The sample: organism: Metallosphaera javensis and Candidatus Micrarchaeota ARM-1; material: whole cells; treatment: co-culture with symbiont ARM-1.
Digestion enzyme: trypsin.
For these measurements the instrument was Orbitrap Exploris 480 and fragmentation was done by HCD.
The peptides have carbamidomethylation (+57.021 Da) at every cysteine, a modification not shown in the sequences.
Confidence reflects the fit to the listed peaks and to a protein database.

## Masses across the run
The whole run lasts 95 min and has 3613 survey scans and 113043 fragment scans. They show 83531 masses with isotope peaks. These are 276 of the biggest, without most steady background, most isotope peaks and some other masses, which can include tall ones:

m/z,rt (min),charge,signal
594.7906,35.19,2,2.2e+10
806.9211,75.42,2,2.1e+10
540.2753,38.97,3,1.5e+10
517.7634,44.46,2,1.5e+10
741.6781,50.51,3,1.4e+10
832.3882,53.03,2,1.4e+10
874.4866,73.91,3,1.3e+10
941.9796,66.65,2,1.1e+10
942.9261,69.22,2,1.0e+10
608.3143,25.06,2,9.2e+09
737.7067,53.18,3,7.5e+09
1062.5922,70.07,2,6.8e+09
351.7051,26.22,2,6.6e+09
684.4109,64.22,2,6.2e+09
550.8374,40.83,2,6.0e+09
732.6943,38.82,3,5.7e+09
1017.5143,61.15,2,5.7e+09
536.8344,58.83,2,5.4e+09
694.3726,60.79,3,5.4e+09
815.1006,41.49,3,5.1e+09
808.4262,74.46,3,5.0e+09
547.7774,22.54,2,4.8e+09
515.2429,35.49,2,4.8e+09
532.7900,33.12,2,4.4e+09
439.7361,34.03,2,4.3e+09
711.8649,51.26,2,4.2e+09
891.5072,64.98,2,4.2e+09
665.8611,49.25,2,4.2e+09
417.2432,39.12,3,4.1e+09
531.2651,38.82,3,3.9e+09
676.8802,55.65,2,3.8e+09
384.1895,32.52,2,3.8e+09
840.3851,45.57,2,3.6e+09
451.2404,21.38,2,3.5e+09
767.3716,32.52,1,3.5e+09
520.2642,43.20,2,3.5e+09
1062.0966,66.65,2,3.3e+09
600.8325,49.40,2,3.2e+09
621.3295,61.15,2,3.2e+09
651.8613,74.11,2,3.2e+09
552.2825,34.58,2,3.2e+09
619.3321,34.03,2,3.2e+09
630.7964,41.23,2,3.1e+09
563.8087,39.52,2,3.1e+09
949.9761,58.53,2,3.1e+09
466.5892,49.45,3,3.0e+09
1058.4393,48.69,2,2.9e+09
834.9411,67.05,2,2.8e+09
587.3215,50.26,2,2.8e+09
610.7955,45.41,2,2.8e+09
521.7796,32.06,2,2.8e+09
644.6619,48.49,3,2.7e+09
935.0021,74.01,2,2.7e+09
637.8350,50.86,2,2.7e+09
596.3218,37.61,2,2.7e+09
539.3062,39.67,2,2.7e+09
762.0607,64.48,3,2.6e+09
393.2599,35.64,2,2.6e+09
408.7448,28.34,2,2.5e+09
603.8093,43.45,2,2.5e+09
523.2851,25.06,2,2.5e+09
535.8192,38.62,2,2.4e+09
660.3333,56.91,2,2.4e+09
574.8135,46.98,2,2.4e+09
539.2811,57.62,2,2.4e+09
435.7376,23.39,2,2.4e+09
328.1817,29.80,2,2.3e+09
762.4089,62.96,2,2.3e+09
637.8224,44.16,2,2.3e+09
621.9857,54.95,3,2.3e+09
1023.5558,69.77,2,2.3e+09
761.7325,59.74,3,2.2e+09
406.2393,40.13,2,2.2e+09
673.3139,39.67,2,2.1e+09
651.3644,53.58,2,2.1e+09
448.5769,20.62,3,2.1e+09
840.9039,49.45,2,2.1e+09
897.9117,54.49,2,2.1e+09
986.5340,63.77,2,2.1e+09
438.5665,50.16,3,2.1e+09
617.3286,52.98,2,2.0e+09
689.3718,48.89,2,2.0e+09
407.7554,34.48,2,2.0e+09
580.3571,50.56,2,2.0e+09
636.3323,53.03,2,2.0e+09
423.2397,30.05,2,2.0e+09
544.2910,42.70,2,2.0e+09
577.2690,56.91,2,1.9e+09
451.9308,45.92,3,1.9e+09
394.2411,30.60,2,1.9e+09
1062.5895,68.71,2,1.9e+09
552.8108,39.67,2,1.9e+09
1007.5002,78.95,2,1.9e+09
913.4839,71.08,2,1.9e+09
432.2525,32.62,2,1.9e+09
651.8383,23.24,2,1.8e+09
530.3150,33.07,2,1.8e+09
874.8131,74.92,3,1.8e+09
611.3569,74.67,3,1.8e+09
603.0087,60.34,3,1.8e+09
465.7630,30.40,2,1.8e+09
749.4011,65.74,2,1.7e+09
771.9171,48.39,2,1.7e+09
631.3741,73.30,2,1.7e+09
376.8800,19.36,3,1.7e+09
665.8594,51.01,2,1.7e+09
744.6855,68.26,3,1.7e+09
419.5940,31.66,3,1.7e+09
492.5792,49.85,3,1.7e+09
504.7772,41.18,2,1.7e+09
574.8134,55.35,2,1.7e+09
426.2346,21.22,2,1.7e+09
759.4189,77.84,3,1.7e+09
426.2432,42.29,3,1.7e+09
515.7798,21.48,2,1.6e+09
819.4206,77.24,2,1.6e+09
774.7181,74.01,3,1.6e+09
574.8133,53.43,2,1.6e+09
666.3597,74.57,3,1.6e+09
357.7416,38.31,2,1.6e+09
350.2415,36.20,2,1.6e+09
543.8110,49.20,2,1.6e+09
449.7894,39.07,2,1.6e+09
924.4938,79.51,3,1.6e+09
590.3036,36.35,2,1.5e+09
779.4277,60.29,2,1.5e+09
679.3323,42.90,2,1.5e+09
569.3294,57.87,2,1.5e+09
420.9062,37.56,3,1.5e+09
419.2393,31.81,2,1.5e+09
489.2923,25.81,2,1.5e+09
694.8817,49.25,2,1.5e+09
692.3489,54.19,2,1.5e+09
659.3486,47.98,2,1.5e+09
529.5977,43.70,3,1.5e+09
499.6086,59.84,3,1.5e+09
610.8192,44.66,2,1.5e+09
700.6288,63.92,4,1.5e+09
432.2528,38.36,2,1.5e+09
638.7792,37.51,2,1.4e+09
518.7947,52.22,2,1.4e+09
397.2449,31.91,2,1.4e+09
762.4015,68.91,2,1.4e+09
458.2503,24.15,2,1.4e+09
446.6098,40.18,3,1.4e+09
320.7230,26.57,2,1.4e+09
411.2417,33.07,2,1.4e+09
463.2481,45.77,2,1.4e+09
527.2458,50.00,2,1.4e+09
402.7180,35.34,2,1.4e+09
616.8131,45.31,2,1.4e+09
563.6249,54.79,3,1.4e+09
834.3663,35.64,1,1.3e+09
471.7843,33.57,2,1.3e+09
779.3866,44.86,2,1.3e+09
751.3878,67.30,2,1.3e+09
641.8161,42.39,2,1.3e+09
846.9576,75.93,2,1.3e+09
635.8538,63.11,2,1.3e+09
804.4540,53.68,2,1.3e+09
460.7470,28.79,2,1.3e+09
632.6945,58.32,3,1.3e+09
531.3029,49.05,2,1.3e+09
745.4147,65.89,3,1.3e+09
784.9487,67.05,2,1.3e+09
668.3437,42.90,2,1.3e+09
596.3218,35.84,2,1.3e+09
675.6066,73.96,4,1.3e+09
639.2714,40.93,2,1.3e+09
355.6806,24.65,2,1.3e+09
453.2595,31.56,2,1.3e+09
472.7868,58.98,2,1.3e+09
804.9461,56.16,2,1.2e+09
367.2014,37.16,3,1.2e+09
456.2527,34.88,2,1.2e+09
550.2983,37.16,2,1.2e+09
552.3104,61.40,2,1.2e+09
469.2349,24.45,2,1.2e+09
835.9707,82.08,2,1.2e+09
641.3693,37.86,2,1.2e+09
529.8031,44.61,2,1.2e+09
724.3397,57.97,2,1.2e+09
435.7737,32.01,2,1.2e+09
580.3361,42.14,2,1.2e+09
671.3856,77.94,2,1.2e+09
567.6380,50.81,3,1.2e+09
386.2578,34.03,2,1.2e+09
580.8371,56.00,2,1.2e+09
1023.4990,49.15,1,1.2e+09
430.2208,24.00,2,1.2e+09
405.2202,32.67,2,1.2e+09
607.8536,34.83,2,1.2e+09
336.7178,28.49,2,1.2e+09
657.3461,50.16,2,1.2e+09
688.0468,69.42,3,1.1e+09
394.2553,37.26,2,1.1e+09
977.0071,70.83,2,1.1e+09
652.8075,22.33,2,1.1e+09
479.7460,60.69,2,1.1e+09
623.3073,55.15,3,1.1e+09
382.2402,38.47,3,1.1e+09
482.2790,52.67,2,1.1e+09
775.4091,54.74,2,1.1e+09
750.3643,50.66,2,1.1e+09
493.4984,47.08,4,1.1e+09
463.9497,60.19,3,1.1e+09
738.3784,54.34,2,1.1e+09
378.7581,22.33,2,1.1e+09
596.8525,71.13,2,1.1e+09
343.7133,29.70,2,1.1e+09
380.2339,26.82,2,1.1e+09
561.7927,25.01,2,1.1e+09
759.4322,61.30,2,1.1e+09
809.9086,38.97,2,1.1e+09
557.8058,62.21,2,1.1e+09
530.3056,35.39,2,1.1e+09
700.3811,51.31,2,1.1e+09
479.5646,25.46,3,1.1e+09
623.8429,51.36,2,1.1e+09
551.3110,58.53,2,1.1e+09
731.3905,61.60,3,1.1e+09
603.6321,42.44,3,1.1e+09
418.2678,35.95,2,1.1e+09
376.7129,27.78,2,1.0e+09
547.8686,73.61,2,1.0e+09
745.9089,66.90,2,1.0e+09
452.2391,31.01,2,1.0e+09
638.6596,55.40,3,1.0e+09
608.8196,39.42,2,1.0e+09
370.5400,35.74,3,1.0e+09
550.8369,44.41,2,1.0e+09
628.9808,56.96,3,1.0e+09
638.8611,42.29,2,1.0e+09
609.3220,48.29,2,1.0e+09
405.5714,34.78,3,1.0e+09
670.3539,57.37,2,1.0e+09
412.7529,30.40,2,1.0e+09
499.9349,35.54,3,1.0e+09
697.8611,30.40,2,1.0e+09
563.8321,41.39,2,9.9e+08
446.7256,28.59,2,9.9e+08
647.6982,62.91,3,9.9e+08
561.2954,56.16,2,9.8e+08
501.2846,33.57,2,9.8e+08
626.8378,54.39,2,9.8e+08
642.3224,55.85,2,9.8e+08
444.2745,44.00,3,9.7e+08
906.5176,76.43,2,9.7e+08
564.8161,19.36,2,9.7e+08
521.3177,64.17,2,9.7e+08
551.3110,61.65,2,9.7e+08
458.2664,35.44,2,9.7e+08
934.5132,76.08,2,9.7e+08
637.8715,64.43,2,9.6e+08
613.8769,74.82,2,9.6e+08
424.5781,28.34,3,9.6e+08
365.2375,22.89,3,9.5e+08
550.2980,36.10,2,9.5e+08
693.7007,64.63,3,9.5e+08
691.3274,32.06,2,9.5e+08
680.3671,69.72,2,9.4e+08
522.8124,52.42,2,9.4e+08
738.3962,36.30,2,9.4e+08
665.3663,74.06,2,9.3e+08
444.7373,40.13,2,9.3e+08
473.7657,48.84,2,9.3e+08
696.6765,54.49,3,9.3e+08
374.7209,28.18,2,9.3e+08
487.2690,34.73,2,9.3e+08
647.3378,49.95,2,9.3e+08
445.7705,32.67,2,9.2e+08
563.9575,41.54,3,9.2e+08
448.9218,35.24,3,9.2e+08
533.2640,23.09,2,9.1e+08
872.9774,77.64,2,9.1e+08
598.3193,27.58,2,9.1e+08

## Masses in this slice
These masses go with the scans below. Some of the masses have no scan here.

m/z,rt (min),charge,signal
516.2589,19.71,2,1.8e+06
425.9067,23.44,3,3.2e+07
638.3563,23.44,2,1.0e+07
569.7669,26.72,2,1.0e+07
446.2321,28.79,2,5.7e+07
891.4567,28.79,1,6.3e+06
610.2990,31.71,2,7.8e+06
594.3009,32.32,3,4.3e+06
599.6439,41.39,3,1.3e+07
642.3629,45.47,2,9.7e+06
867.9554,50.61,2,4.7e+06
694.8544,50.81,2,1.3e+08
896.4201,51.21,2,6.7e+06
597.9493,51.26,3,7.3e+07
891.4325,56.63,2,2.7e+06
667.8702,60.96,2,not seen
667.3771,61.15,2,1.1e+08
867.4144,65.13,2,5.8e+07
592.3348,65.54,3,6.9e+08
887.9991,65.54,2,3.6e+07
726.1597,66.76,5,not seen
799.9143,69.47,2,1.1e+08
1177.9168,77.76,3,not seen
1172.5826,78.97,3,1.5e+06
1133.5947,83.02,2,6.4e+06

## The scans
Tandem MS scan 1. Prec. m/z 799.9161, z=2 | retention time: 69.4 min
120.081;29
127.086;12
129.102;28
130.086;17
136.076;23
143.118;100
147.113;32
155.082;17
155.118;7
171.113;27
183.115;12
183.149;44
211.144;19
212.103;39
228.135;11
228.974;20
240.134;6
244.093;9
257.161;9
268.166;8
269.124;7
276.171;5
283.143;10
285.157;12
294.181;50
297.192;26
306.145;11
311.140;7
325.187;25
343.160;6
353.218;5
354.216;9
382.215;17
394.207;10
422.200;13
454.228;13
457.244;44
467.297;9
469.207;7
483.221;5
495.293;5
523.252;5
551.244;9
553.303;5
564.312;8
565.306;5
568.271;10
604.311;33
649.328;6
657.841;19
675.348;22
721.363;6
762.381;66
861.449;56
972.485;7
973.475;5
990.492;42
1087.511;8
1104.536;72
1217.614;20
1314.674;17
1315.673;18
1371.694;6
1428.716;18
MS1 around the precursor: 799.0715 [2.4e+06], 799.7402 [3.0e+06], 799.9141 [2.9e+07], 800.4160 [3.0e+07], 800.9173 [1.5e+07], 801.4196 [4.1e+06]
Match: GIGGPLNEVSAFYFK
Chance of being right: 99%
Peak annotations:
| m/z | ion |
|---|---|
| 147.113 | y1 |
| 294.181 | y2 |
| 457.244 | y3 |
| 604.311 | y4 |
| 675.348 | y5 |
| 762.381 | y6 |
| 861.449 | y7 |
| 990.492 | y8 |
| 1104.536 | y9 |
| 1217.614 | y10 |
| 1314.674 | y11 |
| 657.841 | y11²⁺ |
| 1371.694 | y12 |
| 1428.716 | y13 |
| 171.113 | b2 |
| 228.135 | b3 |
| 285.157 | b4 |
| 495.293 | b6 |
| 129.102 | y1-H2O |
| 130.086 | y1-NH3 |
| 276.171 | y2-H2O |
| 972.485 | y8-H2O |
| 973.475 | y8-NH3 |
| 1087.511 | y9-NH3 |
| 649.328 | y11-NH3²⁺ |
| 143.118 | a2 |
| 257.161 | a4 |
| 467.297 | a6 |
| 127.086 | internal GP-CO |
| 155.082 | internal GP |
| 183.149 | internal PL-CO |
| 211.144 | internal PL |
| 212.103 | internal GGP |
| 244.093 | internal NE |
| 268.166 | internal GPL |
| 283.143 | internal FY-CO |
| 306.145 | internal SAF |
| 311.140 | internal FY |
| 325.187 | internal PLN |
| 343.160 | internal NEV |
| 454.228 | internal PLNE |
| 469.207 | internal SAFY |
| 120.081 | immonium F |
| 136.076 | immonium Y |
| 1315.673 | y11 13C |

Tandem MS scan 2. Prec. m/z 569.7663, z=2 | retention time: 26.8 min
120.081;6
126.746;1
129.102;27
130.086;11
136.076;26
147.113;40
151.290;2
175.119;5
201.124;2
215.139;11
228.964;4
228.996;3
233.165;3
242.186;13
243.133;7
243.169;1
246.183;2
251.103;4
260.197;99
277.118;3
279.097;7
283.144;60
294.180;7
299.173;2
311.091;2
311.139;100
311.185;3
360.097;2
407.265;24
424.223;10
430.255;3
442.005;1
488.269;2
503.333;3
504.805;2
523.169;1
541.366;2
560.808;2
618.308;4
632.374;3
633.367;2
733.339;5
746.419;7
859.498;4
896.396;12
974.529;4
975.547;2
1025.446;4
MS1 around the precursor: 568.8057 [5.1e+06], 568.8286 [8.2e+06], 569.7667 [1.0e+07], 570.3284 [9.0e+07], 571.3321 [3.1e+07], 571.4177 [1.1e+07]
Match: LEYDEDQVK
Chance of being right: 99%
Peak annotations:
| m/z | ion |
|---|---|
| 147.113 | y1 |
| 246.183 | y2 |
| 618.308 | y5 |
| 733.339 | y6 |
| 896.396 | y7 |
| 1025.446 | y8 |
| 243.133 | b2 |
| 129.102 | y1-H2O |
| 130.086 | y1-NH3 |
| 215.139 | a2 |
| 523.169 | internal YDED |
| 136.076 | immonium Y |

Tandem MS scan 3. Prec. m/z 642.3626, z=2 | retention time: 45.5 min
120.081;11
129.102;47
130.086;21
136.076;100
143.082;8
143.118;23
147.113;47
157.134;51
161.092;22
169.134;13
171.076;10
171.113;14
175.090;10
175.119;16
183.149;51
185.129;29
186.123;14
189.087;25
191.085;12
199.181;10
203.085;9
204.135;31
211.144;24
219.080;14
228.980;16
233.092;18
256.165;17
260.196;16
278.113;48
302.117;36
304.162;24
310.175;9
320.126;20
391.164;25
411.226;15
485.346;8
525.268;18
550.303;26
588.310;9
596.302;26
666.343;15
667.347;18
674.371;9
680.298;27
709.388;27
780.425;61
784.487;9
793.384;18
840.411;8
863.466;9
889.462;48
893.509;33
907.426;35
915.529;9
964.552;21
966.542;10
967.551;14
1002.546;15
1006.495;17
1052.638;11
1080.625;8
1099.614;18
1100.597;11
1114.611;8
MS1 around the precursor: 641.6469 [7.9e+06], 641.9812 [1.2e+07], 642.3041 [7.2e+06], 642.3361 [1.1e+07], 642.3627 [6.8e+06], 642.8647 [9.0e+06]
Match: ALPLSQGVEEIK
Chance of being right: 99%
Peak annotations:
| m/z | ion |
|---|---|
| 147.113 | y1 |
| 260.196 | y2 |
| 674.371 | y6 |
| 889.462 | y8 |
| 1002.546 | y9 |
| 550.303 | y10²⁺ |
| 185.129 | b2 |
| 129.102 | y1-H2O |
| 130.086 | y1-NH3 |
| 157.134 | a2 |

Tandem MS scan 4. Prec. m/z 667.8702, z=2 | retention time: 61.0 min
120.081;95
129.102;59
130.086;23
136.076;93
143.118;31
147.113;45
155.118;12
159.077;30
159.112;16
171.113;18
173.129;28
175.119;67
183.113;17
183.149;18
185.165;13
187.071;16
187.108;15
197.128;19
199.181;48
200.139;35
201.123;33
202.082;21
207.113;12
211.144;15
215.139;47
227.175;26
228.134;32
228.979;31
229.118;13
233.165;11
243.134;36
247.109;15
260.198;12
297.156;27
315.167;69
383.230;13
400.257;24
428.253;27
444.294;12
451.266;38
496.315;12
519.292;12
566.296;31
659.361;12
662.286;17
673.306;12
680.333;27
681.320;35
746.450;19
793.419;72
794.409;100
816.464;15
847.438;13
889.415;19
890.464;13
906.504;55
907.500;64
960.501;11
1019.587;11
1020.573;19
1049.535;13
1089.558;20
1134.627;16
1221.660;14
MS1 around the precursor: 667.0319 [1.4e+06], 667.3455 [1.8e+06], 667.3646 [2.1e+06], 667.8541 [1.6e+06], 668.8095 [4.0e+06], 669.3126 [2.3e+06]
Match: LSNLIIN[Deamidated]DYLR
Chance of being right: 98%
Peak annotations:
| m/z | ion |
|---|---|
| 175.119 | y1 |
| 451.266 | y3 |
| 566.296 | y4 |
| 681.320 | y5 |
| 794.409 | y6 |
| 907.500 | y7 |
| 1020.573 | y8 |
| 1134.627 | y9 |
| 1221.660 | y10 |
| 201.123 | b2 |
| 315.167 | b3 |
| 428.253 | b4 |
| 890.464 | y7-NH3 |
| 183.113 | b2-H2O |
| 297.156 | b3-H2O |
| 173.129 | a2 |
| 400.257 | a4 |
| 659.361 | precursor-NH3²⁺ |
| 136.076 | immonium Y |

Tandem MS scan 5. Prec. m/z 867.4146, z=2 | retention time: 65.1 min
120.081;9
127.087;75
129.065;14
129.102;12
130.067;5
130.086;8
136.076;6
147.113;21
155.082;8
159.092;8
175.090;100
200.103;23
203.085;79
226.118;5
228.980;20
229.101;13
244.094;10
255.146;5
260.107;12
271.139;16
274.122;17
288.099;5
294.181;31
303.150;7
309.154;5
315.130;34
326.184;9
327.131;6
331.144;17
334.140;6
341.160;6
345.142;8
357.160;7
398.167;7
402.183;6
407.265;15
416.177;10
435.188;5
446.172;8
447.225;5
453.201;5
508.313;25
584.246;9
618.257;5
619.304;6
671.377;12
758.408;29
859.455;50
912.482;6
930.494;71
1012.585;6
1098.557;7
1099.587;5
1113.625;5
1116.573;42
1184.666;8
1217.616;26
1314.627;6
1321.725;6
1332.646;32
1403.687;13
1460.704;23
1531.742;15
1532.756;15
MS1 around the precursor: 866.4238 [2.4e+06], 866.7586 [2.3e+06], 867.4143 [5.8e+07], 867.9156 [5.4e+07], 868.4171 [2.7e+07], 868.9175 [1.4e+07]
Match: AMAGADTWATSYTLFK
Chance of being right: 99%
Peak annotations:
| m/z | ion |
|---|---|
| 147.113 | y1 |
| 294.181 | y2 |
| 407.265 | y3 |
| 508.313 | y4 |
| 671.377 | y5 |
| 758.408 | y6 |
| 859.455 | y7 |
| 930.494 | y8 |
| 1116.573 | y9 |
| 1217.616 | y10 |
| 1332.646 | y11 |
| 1403.687 | y12 |
| 1460.704 | y13 |
| 1531.742 | y14 |
| 203.085 | b2 |
| 274.122 | b3 |
| 331.144 | b4 |
| 402.183 | b5 |
| 618.257 | b7 |
| 129.102 | y1-H2O |
| 130.086 | y1-NH3 |
| 912.482 | y8-H2O |
| 1098.557 | y9-H2O |
| 1314.627 | y11-H2O |
| 175.090 | a2 |
| 303.150 | a4 |
| 129.065 | internal AG |
| 200.103 | internal AGA |
| 244.094 | internal GAD |
| 260.107 | internal MAG |
| 315.130 | internal AGAD |
| 345.142 | internal GADT |
| 453.201 | internal TSYT |
| 120.081 | immonium F |
| 136.076 | immonium Y |
| 159.092 | immonium W |
| 1532.756 | y14 13C |

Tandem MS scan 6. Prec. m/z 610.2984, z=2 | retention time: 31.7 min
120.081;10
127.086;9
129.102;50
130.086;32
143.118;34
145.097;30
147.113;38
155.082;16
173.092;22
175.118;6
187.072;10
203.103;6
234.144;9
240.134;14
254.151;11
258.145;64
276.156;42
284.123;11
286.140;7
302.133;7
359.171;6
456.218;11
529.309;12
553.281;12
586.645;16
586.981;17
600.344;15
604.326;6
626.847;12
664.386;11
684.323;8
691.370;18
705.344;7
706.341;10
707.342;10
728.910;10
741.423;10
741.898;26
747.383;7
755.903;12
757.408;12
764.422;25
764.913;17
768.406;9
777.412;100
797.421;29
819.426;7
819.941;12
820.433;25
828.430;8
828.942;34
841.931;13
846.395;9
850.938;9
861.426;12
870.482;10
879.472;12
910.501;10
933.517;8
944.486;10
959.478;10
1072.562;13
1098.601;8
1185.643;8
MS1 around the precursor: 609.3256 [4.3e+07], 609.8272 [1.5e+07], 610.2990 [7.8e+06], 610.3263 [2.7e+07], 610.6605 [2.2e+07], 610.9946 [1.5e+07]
Match: NPFNM[Oxidation]ASGPIR
Chance of being right: 90%
Peak annotations:
| m/z | ion |
|---|---|
| 175.118 | y1 |
| 529.309 | y5 |
| 600.344 | y6 |
| 747.383 | y7 |
| 861.426 | y8 |
| 553.281 | y10²⁺ |
| 359.171 | b3 |
| 797.421 | y8-CH4SO |
| 120.081 | immonium F |

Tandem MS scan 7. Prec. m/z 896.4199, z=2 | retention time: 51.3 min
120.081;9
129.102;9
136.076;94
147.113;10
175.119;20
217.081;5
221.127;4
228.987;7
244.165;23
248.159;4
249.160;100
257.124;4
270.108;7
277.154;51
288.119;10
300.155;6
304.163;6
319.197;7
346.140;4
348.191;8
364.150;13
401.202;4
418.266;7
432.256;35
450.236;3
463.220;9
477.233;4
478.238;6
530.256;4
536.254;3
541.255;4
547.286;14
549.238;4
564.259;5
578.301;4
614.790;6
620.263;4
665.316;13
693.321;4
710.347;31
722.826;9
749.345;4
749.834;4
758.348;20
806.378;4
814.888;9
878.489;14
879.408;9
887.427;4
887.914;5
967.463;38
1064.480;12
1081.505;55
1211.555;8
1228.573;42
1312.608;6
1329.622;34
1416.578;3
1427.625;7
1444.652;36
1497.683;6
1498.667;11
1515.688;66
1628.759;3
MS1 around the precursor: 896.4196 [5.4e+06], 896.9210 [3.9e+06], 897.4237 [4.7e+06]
Match: YLADTFNAWYDKER
Chance of being right: 99%
Peak annotations:
| m/z | ion |
|---|---|
| 175.119 | y1 |
| 304.163 | y2 |
| 432.256 | y3 |
| 547.286 | y4 |
| 710.347 | y5 |
| 967.463 | y7 |
| 1081.505 | y8 |
| 541.255 | y8²⁺ |
| 1228.573 | y9 |
| 614.790 | y9²⁺ |
| 1329.622 | y10 |
| 665.316 | y10²⁺ |
| 1444.652 | y11 |
| 722.826 | y11²⁺ |
| 1515.688 | y12 |
| 758.348 | y12²⁺ |
| 1628.759 | y13 |
| 814.888 | y13²⁺ |
| 277.154 | b2 |
| 348.191 | b3 |
| 463.220 | b4 |
| 530.256 | y4-NH3 |
| 1211.555 | y9-NH3 |
| 1427.625 | y11-NH3 |
| 1497.683 | y12-H2O |
| 1498.667 | y12-NH3 |
| 749.345 | y12-H2O²⁺ |
| 749.834 | y12-NH3²⁺ |
| 806.378 | y13-NH3²⁺ |
| 693.321 | b6-H2O |
| 1064.480 | b9-H2O |
| 249.160 | a2 |
| 887.914 | precursor-NH3²⁺ |
| 217.081 | internal DT |
| 270.108 | internal ADT-H2O |
| 288.119 | internal ADT |
| 300.155 | internal LAD |
| 346.140 | internal DTF-H2O |
| 364.150 | internal DTF |
| 401.202 | internal LADT |
| 120.081 | immonium F |
| 136.076 | immonium Y |

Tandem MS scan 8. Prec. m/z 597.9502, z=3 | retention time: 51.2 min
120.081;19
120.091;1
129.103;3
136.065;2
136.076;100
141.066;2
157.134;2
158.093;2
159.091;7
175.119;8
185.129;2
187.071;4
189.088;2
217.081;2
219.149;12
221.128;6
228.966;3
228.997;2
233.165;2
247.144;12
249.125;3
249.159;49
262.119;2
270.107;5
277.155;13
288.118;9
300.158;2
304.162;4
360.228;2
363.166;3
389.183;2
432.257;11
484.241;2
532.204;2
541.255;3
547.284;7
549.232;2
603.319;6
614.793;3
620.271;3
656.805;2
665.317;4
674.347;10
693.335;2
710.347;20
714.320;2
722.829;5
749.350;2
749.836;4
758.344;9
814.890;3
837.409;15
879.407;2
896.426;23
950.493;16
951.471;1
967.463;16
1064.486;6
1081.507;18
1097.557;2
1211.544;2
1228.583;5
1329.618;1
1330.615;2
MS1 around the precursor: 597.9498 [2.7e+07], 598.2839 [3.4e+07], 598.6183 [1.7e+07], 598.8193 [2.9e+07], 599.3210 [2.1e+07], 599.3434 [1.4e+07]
Same neutral mass as scan 7, at another charge and at about the same time. Recurring here: that scan's y8²⁺, y9, y9²⁺, y10, y10²⁺, y11²⁺, y12²⁺ and y13²⁺.
Match: YLADTFNAWYDKER
Chance of being right: 99%
Peak annotations:
| m/z | ion |
|---|---|
| 175.119 | y1 |
| 304.162 | y2 |
| 432.257 | y3 |
| 547.284 | y4 |
| 710.347 | y5 |
| 967.463 | y7 |
| 484.241 | y7²⁺ |
| 1081.507 | y8 |
| 541.255 | y8²⁺ |
| 1228.583 | y9 |
| 614.793 | y9²⁺ |
| 1329.618 | y10 |
| 665.317 | y10²⁺ |
| 722.829 | y11²⁺ |
| 758.344 | y12²⁺ |
| 814.890 | y13²⁺ |
| 277.155 | b2 |
| 158.093 | y1-NH3 |
| 879.407 | y6-NH3 |
| 1211.544 | y9-NH3 |
| 656.805 | y10-NH3²⁺ |
| 714.320 | y11-NH3²⁺ |
| 749.350 | y12-H2O²⁺ |
| 749.836 | y12-NH3²⁺ |
| 1064.486 | b9-H2O |
| 249.159 | a2 |
| 896.426 | precursor²⁺ |
| 157.134 | internal LA-CO |
| 185.129 | internal LA |
| 187.071 | internal AD |
| 189.088 | internal DT-CO |
| 217.081 | internal DT |
| 221.128 | internal TF-CO |
| 249.125 | internal TF |
| 262.119 | internal FN |
| 270.107 | internal ADT-H2O |
| 288.118 | internal ADT |
| 300.158 | internal LAD |
| 363.166 | internal TFN |
| 120.081 | immonium F |
| 136.076 | immonium Y |
| 159.091 | immonium W |
| 1330.615 | y10 13C |

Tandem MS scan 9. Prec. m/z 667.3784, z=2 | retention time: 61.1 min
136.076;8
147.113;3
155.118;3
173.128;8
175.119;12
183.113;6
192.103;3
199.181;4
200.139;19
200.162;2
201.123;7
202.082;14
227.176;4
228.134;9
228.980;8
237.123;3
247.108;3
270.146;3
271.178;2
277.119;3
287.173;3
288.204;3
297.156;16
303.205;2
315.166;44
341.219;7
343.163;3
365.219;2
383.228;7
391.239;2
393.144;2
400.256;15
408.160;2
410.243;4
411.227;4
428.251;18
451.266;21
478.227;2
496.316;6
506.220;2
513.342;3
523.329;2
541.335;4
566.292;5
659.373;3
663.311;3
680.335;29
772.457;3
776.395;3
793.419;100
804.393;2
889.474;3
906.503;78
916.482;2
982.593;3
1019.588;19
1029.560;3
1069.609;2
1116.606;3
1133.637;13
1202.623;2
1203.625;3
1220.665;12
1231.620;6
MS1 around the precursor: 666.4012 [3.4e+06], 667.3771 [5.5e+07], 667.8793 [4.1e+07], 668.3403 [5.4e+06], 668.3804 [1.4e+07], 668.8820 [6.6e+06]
Compared with scan 4, this peptide measures about 0.98 Da lighter. Recurring here: scan 4's b2, b3, b4, y1, y3 and y4. Moved by the same mass: that scan's y5 to 680.335, y6 to 793.419, y7 to 906.503, y8 to 1019.588, y9 to 1133.637.
Match: LSNLIINDYLR
Chance of being right: 99%
Peak annotations:
| m/z | ion |
|---|---|
| 175.119 | y1 |
| 288.204 | y2 |
| 451.266 | y3 |
| 566.292 | y4 |
| 680.335 | y5 |
| 793.419 | y6 |
| 906.503 | y7 |
| 1019.588 | y8 |
| 1133.637 | y9 |
| 1220.665 | y10 |
| 201.123 | b2 |
| 315.166 | b3 |
| 428.251 | b4 |
| 541.335 | b5 |
| 271.178 | y2-NH3 |
| 663.311 | y5-NH3 |
| 776.395 | y6-NH3 |
| 889.474 | y7-NH3 |
| 1116.606 | y9-NH3 |
| 183.113 | b2-H2O |
| 297.156 | b3-H2O |
| 410.243 | b4-H2O |
| 411.227 | b4-NH3 |
| 523.329 | b5-H2O |
| 173.128 | a2 |
| 287.173 | a3 |
| 400.256 | a4 |
| 513.342 | a5 |
| 199.181 | internal LI-CO |
| 200.139 | internal NL-CO |
| 202.082 | internal SN |
| 227.176 | internal LI |
| 228.134 | internal NL |
| 341.219 | internal NLI |
| 343.163 | internal IND |
| 136.076 | immonium Y |

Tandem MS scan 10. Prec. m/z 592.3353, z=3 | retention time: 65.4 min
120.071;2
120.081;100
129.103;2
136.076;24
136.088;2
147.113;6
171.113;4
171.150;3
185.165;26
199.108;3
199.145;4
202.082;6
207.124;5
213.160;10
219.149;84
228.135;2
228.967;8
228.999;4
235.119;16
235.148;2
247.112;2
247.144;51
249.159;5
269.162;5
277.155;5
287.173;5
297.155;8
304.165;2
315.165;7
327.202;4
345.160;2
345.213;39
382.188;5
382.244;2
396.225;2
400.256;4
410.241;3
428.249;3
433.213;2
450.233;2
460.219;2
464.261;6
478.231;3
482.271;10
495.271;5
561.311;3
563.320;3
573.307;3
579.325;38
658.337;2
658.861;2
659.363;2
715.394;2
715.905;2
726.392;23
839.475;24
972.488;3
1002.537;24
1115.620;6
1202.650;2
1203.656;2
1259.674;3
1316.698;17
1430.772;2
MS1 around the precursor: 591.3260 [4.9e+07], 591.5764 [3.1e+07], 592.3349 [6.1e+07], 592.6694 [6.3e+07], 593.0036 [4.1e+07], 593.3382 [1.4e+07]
Match: FVVLGGSLYLFPHPTK
Chance of being right: 99%
Peak annotations:
| m/z | ion |
|---|---|
| 147.113 | y1 |
| 345.213 | y3 |
| 482.271 | y4 |
| 579.325 | y5 |
| 726.392 | y6 |
| 839.475 | y7 |
| 1002.537 | y8 |
| 1115.620 | y9 |
| 1202.650 | y10 |
| 1259.674 | y11 |
| 1316.698 | y12 |
| 715.394 | y13²⁺ |
| 247.144 | b2 |
| 1430.772 | b13 |
| 129.103 | y1-H2O |
| 327.202 | y3-H2O |
| 464.261 | y4-H2O |
| 561.311 | y5-H2O |
| 219.149 | a2 |
| 171.113 | internal LG |
| 171.150 | internal VV-CO |
| 185.165 | internal VL-CO |
| 199.108 | internal PT |
| 199.145 | internal VV |
| 202.082 | internal GGS |
| 207.124 | internal PH-CO |
| 213.160 | internal VL |
| 228.135 | internal LGG |
| 235.119 | internal PH |
| 249.159 | internal LY-CO |
| 277.155 | internal LY |
| 315.165 | internal LGGS |
| 382.188 | internal FPH |
| 495.271 | internal LFPH |
| 120.081 | immonium F |
| 136.076 | immonium Y |
| 1203.656 | y10 13C |

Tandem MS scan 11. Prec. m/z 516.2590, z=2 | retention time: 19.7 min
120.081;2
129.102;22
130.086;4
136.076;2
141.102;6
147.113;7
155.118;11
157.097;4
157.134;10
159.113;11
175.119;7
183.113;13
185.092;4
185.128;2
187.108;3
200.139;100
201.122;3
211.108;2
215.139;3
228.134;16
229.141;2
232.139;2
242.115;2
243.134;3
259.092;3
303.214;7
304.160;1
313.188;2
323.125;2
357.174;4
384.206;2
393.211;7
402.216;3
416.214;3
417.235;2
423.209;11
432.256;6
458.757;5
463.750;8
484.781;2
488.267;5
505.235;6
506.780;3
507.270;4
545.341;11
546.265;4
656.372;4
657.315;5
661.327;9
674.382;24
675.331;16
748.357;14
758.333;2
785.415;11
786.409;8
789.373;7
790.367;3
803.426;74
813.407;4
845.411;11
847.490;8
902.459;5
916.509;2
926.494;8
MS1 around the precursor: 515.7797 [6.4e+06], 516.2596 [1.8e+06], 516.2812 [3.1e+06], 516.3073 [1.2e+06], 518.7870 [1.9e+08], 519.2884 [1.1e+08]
Match: SVPSGVGSEGR
Chance of being right: 85%
Other possibilities: anything else (15%)
Peak annotations:
| m/z | ion |
|---|---|
| 175.119 | y1 |
| 232.139 | y2 |
| 505.235 | y5 |
| 661.327 | y7 |
| 748.357 | y8 |
| 845.411 | y9 |
| 423.209 | y9²⁺ |
| 187.108 | b2 |
| 159.113 | a2 |

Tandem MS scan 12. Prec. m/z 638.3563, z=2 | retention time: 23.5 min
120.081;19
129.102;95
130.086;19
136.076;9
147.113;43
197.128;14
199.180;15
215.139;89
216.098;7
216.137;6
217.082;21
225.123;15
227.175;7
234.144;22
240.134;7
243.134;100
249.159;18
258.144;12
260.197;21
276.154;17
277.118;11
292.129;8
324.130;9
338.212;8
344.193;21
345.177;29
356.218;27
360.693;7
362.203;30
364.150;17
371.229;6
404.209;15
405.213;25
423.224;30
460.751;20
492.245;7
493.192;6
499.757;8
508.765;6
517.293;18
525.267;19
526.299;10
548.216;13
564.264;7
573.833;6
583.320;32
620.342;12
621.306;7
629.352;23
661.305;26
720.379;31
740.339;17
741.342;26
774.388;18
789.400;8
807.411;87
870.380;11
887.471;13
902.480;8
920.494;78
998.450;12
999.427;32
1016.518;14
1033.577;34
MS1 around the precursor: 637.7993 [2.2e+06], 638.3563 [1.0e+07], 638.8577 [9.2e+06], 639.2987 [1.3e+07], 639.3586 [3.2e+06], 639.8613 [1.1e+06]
Match: ELIISHGHELK
Chance of being right: 99%
Peak annotations:
| m/z | ion |
|---|---|
| 147.113 | y1 |
| 260.197 | y2 |
| 526.299 | y4 |
| 583.320 | y5 |
| 720.379 | y6 |
| 360.693 | y6²⁺ |
| 807.411 | y7 |
| 404.209 | y7²⁺ |
| 920.494 | y8 |
| 460.751 | y8²⁺ |
| 1033.577 | y9 |
| 517.293 | y9²⁺ |
| 573.833 | y10²⁺ |
| 243.134 | b2 |
| 356.218 | b3 |
| 887.471 | b8 |
| 1016.518 | b9 |
| 508.765 | b9²⁺ |
| 129.102 | y1-H2O |
| 130.086 | y1-NH3 |
| 371.229 | y3-H2O |
| 789.400 | y7-H2O |
| 902.480 | y8-H2O |
| 225.123 | b2-H2O |
| 499.757 | b9-H2O²⁺ |
| 215.139 | a2 |
| 629.352 | precursor-H2O²⁺ |
| 199.180 | internal LI-CO |
| 227.175 | internal LI |
| 324.130 | internal GHE |

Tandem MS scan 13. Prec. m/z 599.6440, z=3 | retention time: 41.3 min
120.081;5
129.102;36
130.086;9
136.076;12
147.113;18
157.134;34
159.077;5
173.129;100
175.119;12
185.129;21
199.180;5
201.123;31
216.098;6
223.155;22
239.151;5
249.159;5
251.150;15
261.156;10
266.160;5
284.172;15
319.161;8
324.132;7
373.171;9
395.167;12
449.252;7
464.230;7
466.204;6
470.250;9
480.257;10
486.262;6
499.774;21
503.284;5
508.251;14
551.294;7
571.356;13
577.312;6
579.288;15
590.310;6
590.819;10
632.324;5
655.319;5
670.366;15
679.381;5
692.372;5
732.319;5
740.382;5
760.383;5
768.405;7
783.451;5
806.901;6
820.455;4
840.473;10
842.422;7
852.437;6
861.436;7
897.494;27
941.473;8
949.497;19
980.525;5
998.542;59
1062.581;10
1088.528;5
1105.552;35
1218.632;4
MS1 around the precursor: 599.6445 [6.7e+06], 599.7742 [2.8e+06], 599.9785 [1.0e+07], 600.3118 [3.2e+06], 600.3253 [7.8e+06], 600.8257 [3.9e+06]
Match: LAAGEHLPFTQEELNK
Chance of being right: 99%
Peak annotations:
| m/z | ion |
|---|---|
| 147.113 | y1 |
| 261.156 | y2 |
| 503.284 | y4 |
| 632.324 | y5 |
| 760.383 | y6 |
| 861.436 | y7 |
| 1105.552 | y9 |
| 1218.632 | y10 |
| 806.901 | y14²⁺ |
| 842.422 | y15²⁺ |
| 185.129 | b2 |
| 579.288 | b6 |
| 692.372 | b7 |
| 129.102 | y1-H2O |
| 130.086 | y1-NH3 |
| 1088.528 | y9-NH3 |
| 157.134 | a2 |
| 551.294 | a6 |
| 324.132 | internal GEH |
| 395.167 | internal AGEH |
| 732.319 | internal PFTQEE |
| 120.081 | immonium F |

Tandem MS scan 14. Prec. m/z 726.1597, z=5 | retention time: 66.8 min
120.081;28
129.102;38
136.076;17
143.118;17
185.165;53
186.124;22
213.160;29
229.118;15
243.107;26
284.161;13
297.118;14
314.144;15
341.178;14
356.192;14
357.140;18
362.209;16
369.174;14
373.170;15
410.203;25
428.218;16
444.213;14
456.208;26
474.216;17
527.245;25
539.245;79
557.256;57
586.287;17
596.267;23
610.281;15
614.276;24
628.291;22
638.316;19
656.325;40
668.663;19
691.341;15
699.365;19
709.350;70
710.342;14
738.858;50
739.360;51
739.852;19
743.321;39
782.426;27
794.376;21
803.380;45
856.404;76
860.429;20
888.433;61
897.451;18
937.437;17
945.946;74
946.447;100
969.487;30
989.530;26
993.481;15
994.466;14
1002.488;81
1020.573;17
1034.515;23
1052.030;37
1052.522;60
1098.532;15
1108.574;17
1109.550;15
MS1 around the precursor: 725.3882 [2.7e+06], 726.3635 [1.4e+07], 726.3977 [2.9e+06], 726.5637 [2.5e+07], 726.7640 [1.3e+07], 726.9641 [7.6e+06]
Match: unidentified

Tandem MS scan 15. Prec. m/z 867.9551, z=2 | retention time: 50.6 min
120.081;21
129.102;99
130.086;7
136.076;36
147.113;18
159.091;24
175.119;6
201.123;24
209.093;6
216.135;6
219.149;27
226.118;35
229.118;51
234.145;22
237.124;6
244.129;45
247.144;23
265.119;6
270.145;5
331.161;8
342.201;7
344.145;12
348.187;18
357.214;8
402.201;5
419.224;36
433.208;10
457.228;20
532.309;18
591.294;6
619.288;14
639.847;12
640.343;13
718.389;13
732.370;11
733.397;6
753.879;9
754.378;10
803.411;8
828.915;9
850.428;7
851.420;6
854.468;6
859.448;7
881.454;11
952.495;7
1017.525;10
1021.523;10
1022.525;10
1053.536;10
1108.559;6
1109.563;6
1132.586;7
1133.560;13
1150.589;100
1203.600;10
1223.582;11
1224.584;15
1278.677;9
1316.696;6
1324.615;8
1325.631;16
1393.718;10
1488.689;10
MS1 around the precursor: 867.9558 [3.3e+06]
Match: no reliable match

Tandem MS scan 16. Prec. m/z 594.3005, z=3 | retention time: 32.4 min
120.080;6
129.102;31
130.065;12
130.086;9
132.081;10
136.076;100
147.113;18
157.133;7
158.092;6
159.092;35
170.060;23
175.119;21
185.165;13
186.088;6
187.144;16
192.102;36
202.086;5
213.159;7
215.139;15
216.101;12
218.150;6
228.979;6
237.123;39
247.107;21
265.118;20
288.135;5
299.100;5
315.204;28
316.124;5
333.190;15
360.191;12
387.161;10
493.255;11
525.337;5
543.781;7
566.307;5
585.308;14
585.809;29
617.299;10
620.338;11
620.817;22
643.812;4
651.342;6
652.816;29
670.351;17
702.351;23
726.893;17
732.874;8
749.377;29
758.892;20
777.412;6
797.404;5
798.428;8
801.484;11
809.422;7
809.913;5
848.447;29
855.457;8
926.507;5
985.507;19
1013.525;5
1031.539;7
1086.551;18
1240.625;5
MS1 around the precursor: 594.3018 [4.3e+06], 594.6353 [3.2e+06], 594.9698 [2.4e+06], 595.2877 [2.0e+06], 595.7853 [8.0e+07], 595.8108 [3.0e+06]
Match: YTLVAM[Oxidation]THVETSTGVR
Chance of being right: 99%
Peak annotations:
| m/z | ion |
|---|---|
| 175.119 | y1 |
| 620.338 | y6 |
| 749.377 | y7 |
| 848.447 | y8 |
| 985.507 | y9 |
| 493.255 | y9²⁺ |
| 1086.551 | y10 |
| 543.781 | y10²⁺ |
| 617.299 | y11²⁺ |
| 652.816 | y12²⁺ |
| 702.351 | y13²⁺ |
| 758.892 | y14²⁺ |
| 809.422 | y15²⁺ |
| 265.118 | b2 |
| 158.092 | y1-NH3 |
| 1240.625 | y12-CH4SO |
| 620.817 | y12-CH4SO²⁺ |
| 643.812 | y12-H2O²⁺ |
| 670.351 | y13-CH4SO²⁺ |
| 726.893 | y14-CH4SO²⁺ |
| 777.412 | y15-CH4SO²⁺ |
| 247.107 | b2-H2O |
| 360.191 | b3-H2O |
| 237.123 | a2 |
| 185.165 | internal LV-CO |
| 187.144 | internal TL-CO |
| 213.159 | internal LV |
| 215.139 | internal TL |
| 136.076 | immonium Y |

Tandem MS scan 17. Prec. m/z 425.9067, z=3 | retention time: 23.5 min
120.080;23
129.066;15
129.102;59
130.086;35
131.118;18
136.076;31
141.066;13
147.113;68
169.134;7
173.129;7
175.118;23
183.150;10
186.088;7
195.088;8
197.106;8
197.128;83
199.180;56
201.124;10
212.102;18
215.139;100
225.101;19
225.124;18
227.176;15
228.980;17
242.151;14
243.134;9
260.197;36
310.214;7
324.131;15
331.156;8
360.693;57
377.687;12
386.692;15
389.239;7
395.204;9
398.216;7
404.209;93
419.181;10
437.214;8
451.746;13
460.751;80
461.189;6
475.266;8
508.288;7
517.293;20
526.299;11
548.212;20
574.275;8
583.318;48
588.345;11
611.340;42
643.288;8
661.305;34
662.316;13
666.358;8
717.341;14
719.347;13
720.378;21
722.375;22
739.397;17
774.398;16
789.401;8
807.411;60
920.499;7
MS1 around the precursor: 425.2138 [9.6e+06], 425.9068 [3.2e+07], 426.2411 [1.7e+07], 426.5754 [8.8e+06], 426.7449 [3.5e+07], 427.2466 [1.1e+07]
Same neutral mass as scan 12, at another charge and at about the same time. Recurring here: that scan's y5, y6, y6²⁺, y7, y7²⁺, y8, y8²⁺ and y9²⁺.
Match: ELIISHGHELK
Chance of being right: 99%
Peak annotations:
| m/z | ion |
|---|---|
| 147.113 | y1 |
| 260.197 | y2 |
| 389.239 | y3 |
| 526.299 | y4 |
| 583.318 | y5 |
| 720.378 | y6 |
| 360.693 | y6²⁺ |
| 807.411 | y7 |
| 404.209 | y7²⁺ |
| 920.499 | y8 |
| 460.751 | y8²⁺ |
| 517.293 | y9²⁺ |
| 243.134 | b2 |
| 129.102 | y1-H2O |
| 130.086 | y1-NH3 |
| 508.288 | y4-H2O |
| 789.401 | y7-H2O |
| 395.204 | y7-H2O²⁺ |
| 451.746 | y8-H2O²⁺ |
| 225.124 | b2-H2O |
| 215.139 | a2 |
| 173.129 | internal IS-CO |
| 195.088 | internal HG |
| 199.180 | internal LI-CO |
| 201.124 | internal IS |
| 227.176 | internal LI |
| 324.131 | internal GHE |
| 419.181 | internal SHGH |
| 437.214 | internal GHEL |
| 461.189 | internal HGHE |

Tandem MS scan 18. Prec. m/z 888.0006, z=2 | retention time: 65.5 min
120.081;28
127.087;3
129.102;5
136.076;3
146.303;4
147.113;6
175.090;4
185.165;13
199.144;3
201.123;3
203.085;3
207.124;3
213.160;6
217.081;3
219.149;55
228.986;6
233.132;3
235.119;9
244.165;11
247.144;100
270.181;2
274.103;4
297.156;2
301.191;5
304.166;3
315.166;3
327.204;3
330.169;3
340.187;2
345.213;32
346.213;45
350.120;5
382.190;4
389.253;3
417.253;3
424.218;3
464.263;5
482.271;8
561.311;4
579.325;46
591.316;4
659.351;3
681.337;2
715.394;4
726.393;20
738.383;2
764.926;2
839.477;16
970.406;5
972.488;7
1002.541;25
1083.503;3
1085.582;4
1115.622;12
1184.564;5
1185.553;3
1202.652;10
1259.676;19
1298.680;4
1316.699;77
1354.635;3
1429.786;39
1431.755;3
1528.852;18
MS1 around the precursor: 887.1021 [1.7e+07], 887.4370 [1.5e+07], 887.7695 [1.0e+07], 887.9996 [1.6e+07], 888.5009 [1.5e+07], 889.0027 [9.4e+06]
The same neutral mass as scan 10, at another charge and at about the same time. Shared peaks include that scan's y6, y7, y8, y9, y10, y11, y12 and y13²⁺.
Match: FVVLGGSLYLFPHPTK
Chance of being right: 99%
Peak annotations:
| m/z | ion |
|---|---|
| 147.113 | y1 |
| 345.213 | y3 |
| 482.271 | y4 |
| 579.325 | y5 |
| 726.393 | y6 |
| 839.477 | y7 |
| 1002.541 | y8 |
| 1115.622 | y9 |
| 1202.652 | y10 |
| 1259.676 | y11 |
| 1316.699 | y12 |
| 1429.786 | y13 |
| 715.394 | y13²⁺ |
| 1528.852 | y14 |
| 764.926 | y14²⁺ |
| 247.144 | b2 |
| 346.213 | b3 |
| 129.102 | y1-H2O |
| 327.204 | y3-H2O |
| 464.263 | y4-H2O |
| 561.311 | y5-H2O |
| 1298.680 | y12-H2O |
| 219.149 | a2 |
| 185.165 | internal VL-CO |
| 199.144 | internal VV |
| 201.123 | internal SL |
| 207.124 | internal PH-CO |
| 213.160 | internal VL |
| 235.119 | internal PH |
| 270.181 | internal VLG |
| 315.166 | internal LGGS |
| 382.190 | internal FPH |
| 120.081 | immonium F |
| 136.076 | immonium Y |

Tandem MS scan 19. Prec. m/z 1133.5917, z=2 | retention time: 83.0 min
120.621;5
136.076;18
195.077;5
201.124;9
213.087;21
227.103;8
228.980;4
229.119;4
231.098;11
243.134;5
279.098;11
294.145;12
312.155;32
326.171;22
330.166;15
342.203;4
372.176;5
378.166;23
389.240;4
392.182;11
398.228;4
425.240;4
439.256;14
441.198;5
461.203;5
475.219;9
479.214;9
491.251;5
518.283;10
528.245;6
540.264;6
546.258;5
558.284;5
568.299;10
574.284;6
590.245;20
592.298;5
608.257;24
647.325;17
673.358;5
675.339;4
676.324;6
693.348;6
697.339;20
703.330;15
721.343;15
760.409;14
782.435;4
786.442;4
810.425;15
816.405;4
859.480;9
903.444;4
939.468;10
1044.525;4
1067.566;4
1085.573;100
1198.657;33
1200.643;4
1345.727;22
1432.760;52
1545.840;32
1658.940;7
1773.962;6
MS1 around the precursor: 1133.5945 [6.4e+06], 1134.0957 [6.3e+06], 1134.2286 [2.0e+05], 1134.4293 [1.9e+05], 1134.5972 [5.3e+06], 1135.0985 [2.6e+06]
Match: ETVYDIISFIPEVIEELEK
Chance of being right: 99%
Peak annotations:
| m/z | ion |
|---|---|
| 389.240 | y3 |
| 518.283 | y4 |
| 647.325 | y5 |
| 760.409 | y6 |
| 859.480 | y7 |
| 1085.573 | y9 |
| 1198.657 | y10 |
| 1345.727 | y11 |
| 1432.760 | y12 |
| 1545.840 | y13 |
| 1658.940 | y14 |
| 1773.962 | y15 |
| 231.098 | b2 |
| 330.166 | b3 |
| 608.257 | b5 |
| 721.343 | b6 |
| 1067.566 | y9-H2O |
| 213.087 | b2-H2O |
| 312.155 | b3-H2O |
| 475.219 | b4-H2O |
| 590.245 | b5-H2O |
| 703.330 | b6-H2O |
| 903.444 | b8-H2O |
| 693.348 | a6 |
| 201.124 | internal TV |
| 227.103 | internal PE |
| 229.119 | internal DI |
| 243.134 | internal IE |
| 279.098 | internal YD |
| 326.171 | internal PEV |
| 342.203 | internal DII |
| 372.176 | internal IEE |
| 378.166 | internal VYD |
| 392.182 | internal YDI |
| 439.256 | internal IPEV |
| 479.214 | internal TVYD |
| 491.251 | internal VYDI |
| 568.299 | internal PEVIE |
| 697.339 | internal PEVIEE |
| 136.076 | immonium Y |

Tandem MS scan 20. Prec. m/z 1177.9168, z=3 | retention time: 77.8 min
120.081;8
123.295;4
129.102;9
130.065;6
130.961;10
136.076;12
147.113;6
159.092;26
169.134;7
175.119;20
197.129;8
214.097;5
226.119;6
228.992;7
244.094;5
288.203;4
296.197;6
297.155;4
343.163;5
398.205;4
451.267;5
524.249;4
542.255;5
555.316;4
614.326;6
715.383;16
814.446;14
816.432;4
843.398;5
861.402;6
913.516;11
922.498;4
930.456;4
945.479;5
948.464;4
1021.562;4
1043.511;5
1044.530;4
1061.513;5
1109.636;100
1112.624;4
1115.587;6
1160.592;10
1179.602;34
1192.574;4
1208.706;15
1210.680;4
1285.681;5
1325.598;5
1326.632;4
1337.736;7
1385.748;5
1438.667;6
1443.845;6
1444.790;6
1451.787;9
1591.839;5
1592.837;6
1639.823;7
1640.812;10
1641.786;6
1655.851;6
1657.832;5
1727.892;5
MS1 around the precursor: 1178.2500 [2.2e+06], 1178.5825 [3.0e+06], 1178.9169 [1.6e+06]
Match: AATATSGPGFSLMAEGIGWAGM[Oxidation]NEVPVVVTYYIR
Chance of being right: 90%
Peak annotations:
| m/z | ion |
|---|---|
| 175.119 | y1 |
| 288.203 | y2 |
| 451.267 | y3 |
| 614.326 | y4 |
| 715.383 | y5 |
| 814.446 | y6 |
| 913.516 | y7 |
| 1109.636 | y9 |
| 555.316 | y9²⁺ |
| 1208.706 | y10 |
| 1337.736 | y11 |
| 1451.787 | y12 |
| 1655.851 | y14 |
| 861.402 | b10 |
| 1061.513 | b12 |
| 1192.574 | b13 |
| 1591.839 | y14-CH4SO |
| 948.464 | y16-NH3²⁺ |
| 226.119 | b3-H2O |
| 297.155 | b4-H2O |
| 398.205 | b5-H2O |
| 542.255 | b7-H2O |
| 843.398 | b10-H2O |
| 1043.511 | b12-H2O |
| 169.134 | internal VP-CO |
| 197.129 | internal VP |
| 244.094 | internal NE |
| 296.197 | internal VPV |
| 343.163 | internal NEV |
| 120.081 | immonium F |
| 136.076 | immonium Y |
| 159.092 | immonium W |
| 1592.837 | y14-CH4SO 13C |

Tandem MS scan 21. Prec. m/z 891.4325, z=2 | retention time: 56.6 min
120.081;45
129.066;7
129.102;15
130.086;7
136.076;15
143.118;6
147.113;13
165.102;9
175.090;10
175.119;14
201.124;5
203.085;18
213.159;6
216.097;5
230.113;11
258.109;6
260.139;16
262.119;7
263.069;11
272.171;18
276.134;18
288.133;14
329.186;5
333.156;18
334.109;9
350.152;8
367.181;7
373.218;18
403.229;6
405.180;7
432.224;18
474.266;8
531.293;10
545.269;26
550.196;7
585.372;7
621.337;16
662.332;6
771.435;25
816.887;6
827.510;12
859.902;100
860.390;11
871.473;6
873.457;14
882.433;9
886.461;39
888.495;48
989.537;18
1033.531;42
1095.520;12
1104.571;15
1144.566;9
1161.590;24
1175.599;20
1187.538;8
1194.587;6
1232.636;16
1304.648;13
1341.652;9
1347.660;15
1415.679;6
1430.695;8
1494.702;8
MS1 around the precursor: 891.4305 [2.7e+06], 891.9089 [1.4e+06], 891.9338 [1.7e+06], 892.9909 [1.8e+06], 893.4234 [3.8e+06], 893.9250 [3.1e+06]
Match: MAFQEADTPGIFANAAK
Chance of being right: 99%
Peak annotations:
| m/z | ion |
|---|---|
| 147.113 | y1 |
| 403.229 | y4 |
| 474.266 | y5 |
| 621.337 | y6 |
| 888.495 | y9 |
| 989.537 | y10 |
| 1104.571 | y11 |
| 1175.599 | y12 |
| 1304.648 | y13 |
| 203.085 | b2 |
| 350.152 | b3 |
| 129.102 | y1-H2O |
| 130.086 | y1-NH3 |
| 201.124 | y2-NH3 |
| 871.473 | y9-NH3 |
| 1415.679 | y14-NH3 |
| 175.090 | a2 |
| 882.433 | precursor-H2O²⁺ |
| 333.156 | internal FAN |
| 405.180 | internal FQE |
| 120.081 | immonium F |

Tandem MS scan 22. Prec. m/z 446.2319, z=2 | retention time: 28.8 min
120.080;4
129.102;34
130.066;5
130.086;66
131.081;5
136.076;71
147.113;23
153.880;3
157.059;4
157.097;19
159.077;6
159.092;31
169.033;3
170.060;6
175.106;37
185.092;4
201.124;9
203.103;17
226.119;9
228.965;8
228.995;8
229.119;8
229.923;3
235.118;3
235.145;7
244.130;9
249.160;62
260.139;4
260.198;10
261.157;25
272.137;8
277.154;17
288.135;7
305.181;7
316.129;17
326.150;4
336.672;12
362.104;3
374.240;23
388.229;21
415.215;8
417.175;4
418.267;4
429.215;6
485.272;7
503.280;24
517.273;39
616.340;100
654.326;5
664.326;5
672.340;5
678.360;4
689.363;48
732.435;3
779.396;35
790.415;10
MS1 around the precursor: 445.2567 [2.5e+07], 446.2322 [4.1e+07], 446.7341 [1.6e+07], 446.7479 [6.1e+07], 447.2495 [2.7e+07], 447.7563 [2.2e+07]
Match: TTWELNK
Chance of being right: 98%
Peak annotations:
| m/z | ion |
|---|---|
| 147.113 | y1 |
| 261.157 | y2 |
| 374.240 | y3 |
| 503.280 | y4 |
| 689.363 | y5 |
| 790.415 | y6 |
| 203.103 | b2 |
| 129.102 | y1-H2O |
| 130.086 | y1-NH3 |
| 244.130 | y2-NH3 |
| 485.272 | y4-H2O |
| 672.340 | y5-NH3 |
| 336.672 | y5-NH3²⁺ |
| 185.092 | b2-H2O |
| 175.106 | a2 |
| 417.175 | internal TWE |
| 429.215 | internal WEL |
| 159.092 | immonium W |

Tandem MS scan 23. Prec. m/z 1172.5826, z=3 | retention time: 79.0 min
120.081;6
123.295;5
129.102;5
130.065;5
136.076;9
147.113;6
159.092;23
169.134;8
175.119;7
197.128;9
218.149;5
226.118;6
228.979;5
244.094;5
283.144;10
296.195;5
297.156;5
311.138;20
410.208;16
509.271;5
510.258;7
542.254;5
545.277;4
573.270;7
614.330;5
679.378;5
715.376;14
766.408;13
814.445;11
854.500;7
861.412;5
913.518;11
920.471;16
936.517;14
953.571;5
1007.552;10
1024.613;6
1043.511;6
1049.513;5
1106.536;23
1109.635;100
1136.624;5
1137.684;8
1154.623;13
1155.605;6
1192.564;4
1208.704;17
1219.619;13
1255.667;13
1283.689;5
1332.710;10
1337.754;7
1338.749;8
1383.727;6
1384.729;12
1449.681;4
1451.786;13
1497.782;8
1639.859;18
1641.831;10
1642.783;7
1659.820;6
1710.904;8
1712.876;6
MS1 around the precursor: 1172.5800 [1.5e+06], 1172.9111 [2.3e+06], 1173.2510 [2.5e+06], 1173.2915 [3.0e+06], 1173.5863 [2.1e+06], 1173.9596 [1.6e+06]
Compared with scan 20, the neutral mass is about 16.00 Da lighter. The peaks in common include that scan's y4, y5, y6, y7, y9, y10, y11 and y12. Moved by the same mass: that scan's y14 to 1639.859.
Match: AATATSGPGFSLMAEGIGWAGMNEVPVVVTYYIR
Chance of being right: 90%
Peak annotations:
| m/z | ion |
|---|---|
| 175.119 | y1 |
| 614.330 | y4 |
| 715.376 | y5 |
| 814.445 | y6 |
| 913.518 | y7 |
| 1109.635 | y9 |
| 1208.704 | y10 |
| 1337.754 | y11 |
| 1451.786 | y12 |
| 1639.859 | y14 |
| 1710.904 | y15 |
| 861.412 | b10 |
| 1192.564 | b13 |
| 1449.681 | b16 |
| 226.118 | b3-H2O |
| 297.156 | b4-H2O |
| 542.254 | b7-H2O |
| 1043.511 | b12-H2O |
| 169.134 | internal VP-CO |
| 197.128 | internal VP |
| 244.094 | internal NE |
| 296.195 | internal VPV |
| 120.081 | immonium F |
| 136.076 | immonium Y |
| 159.092 | immonium W |
| 1338.749 | y11 13C |

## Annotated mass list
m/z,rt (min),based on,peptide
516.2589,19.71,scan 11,SVPSGVGSEGR
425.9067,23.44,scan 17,ELIISHGHELK
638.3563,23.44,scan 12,ELIISHGHELK
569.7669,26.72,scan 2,LEYDEDQVK
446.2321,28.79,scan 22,TTWELNK
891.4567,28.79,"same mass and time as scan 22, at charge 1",TTWELNK
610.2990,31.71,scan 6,NPFNM[Oxidation]ASGPIR
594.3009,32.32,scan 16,YTLVAM[Oxidation]THVETSTGVR
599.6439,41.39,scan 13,LAAGEHLPFTQEELNK
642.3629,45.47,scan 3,ALPLSQGVEEIK
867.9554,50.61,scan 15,unassigned
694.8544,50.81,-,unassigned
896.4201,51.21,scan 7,YLADTFNAWYDKER
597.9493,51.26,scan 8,YLADTFNAWYDKER
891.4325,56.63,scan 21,MAFQEADTPGIFANAAK
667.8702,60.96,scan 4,LSNLIIN[Deamidated]DYLR
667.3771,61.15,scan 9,LSNLIINDYLR
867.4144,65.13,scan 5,AMAGADTWATSYTLFK
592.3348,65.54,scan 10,FVVLGGSLYLFPHPTK
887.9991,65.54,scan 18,FVVLGGSLYLFPHPTK
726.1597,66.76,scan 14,unassigned
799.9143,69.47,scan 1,GIGGPLNEVSAFYFK
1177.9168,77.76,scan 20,AATATSGPGFSLMAEGIGWAGM[Oxidation]NEVPVVVTYYIR
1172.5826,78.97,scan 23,AATATSGPGFSLMAEGIGWAGMNEVPVVVTYYIR
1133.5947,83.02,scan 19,ETVYDIISFIPEVIEELEK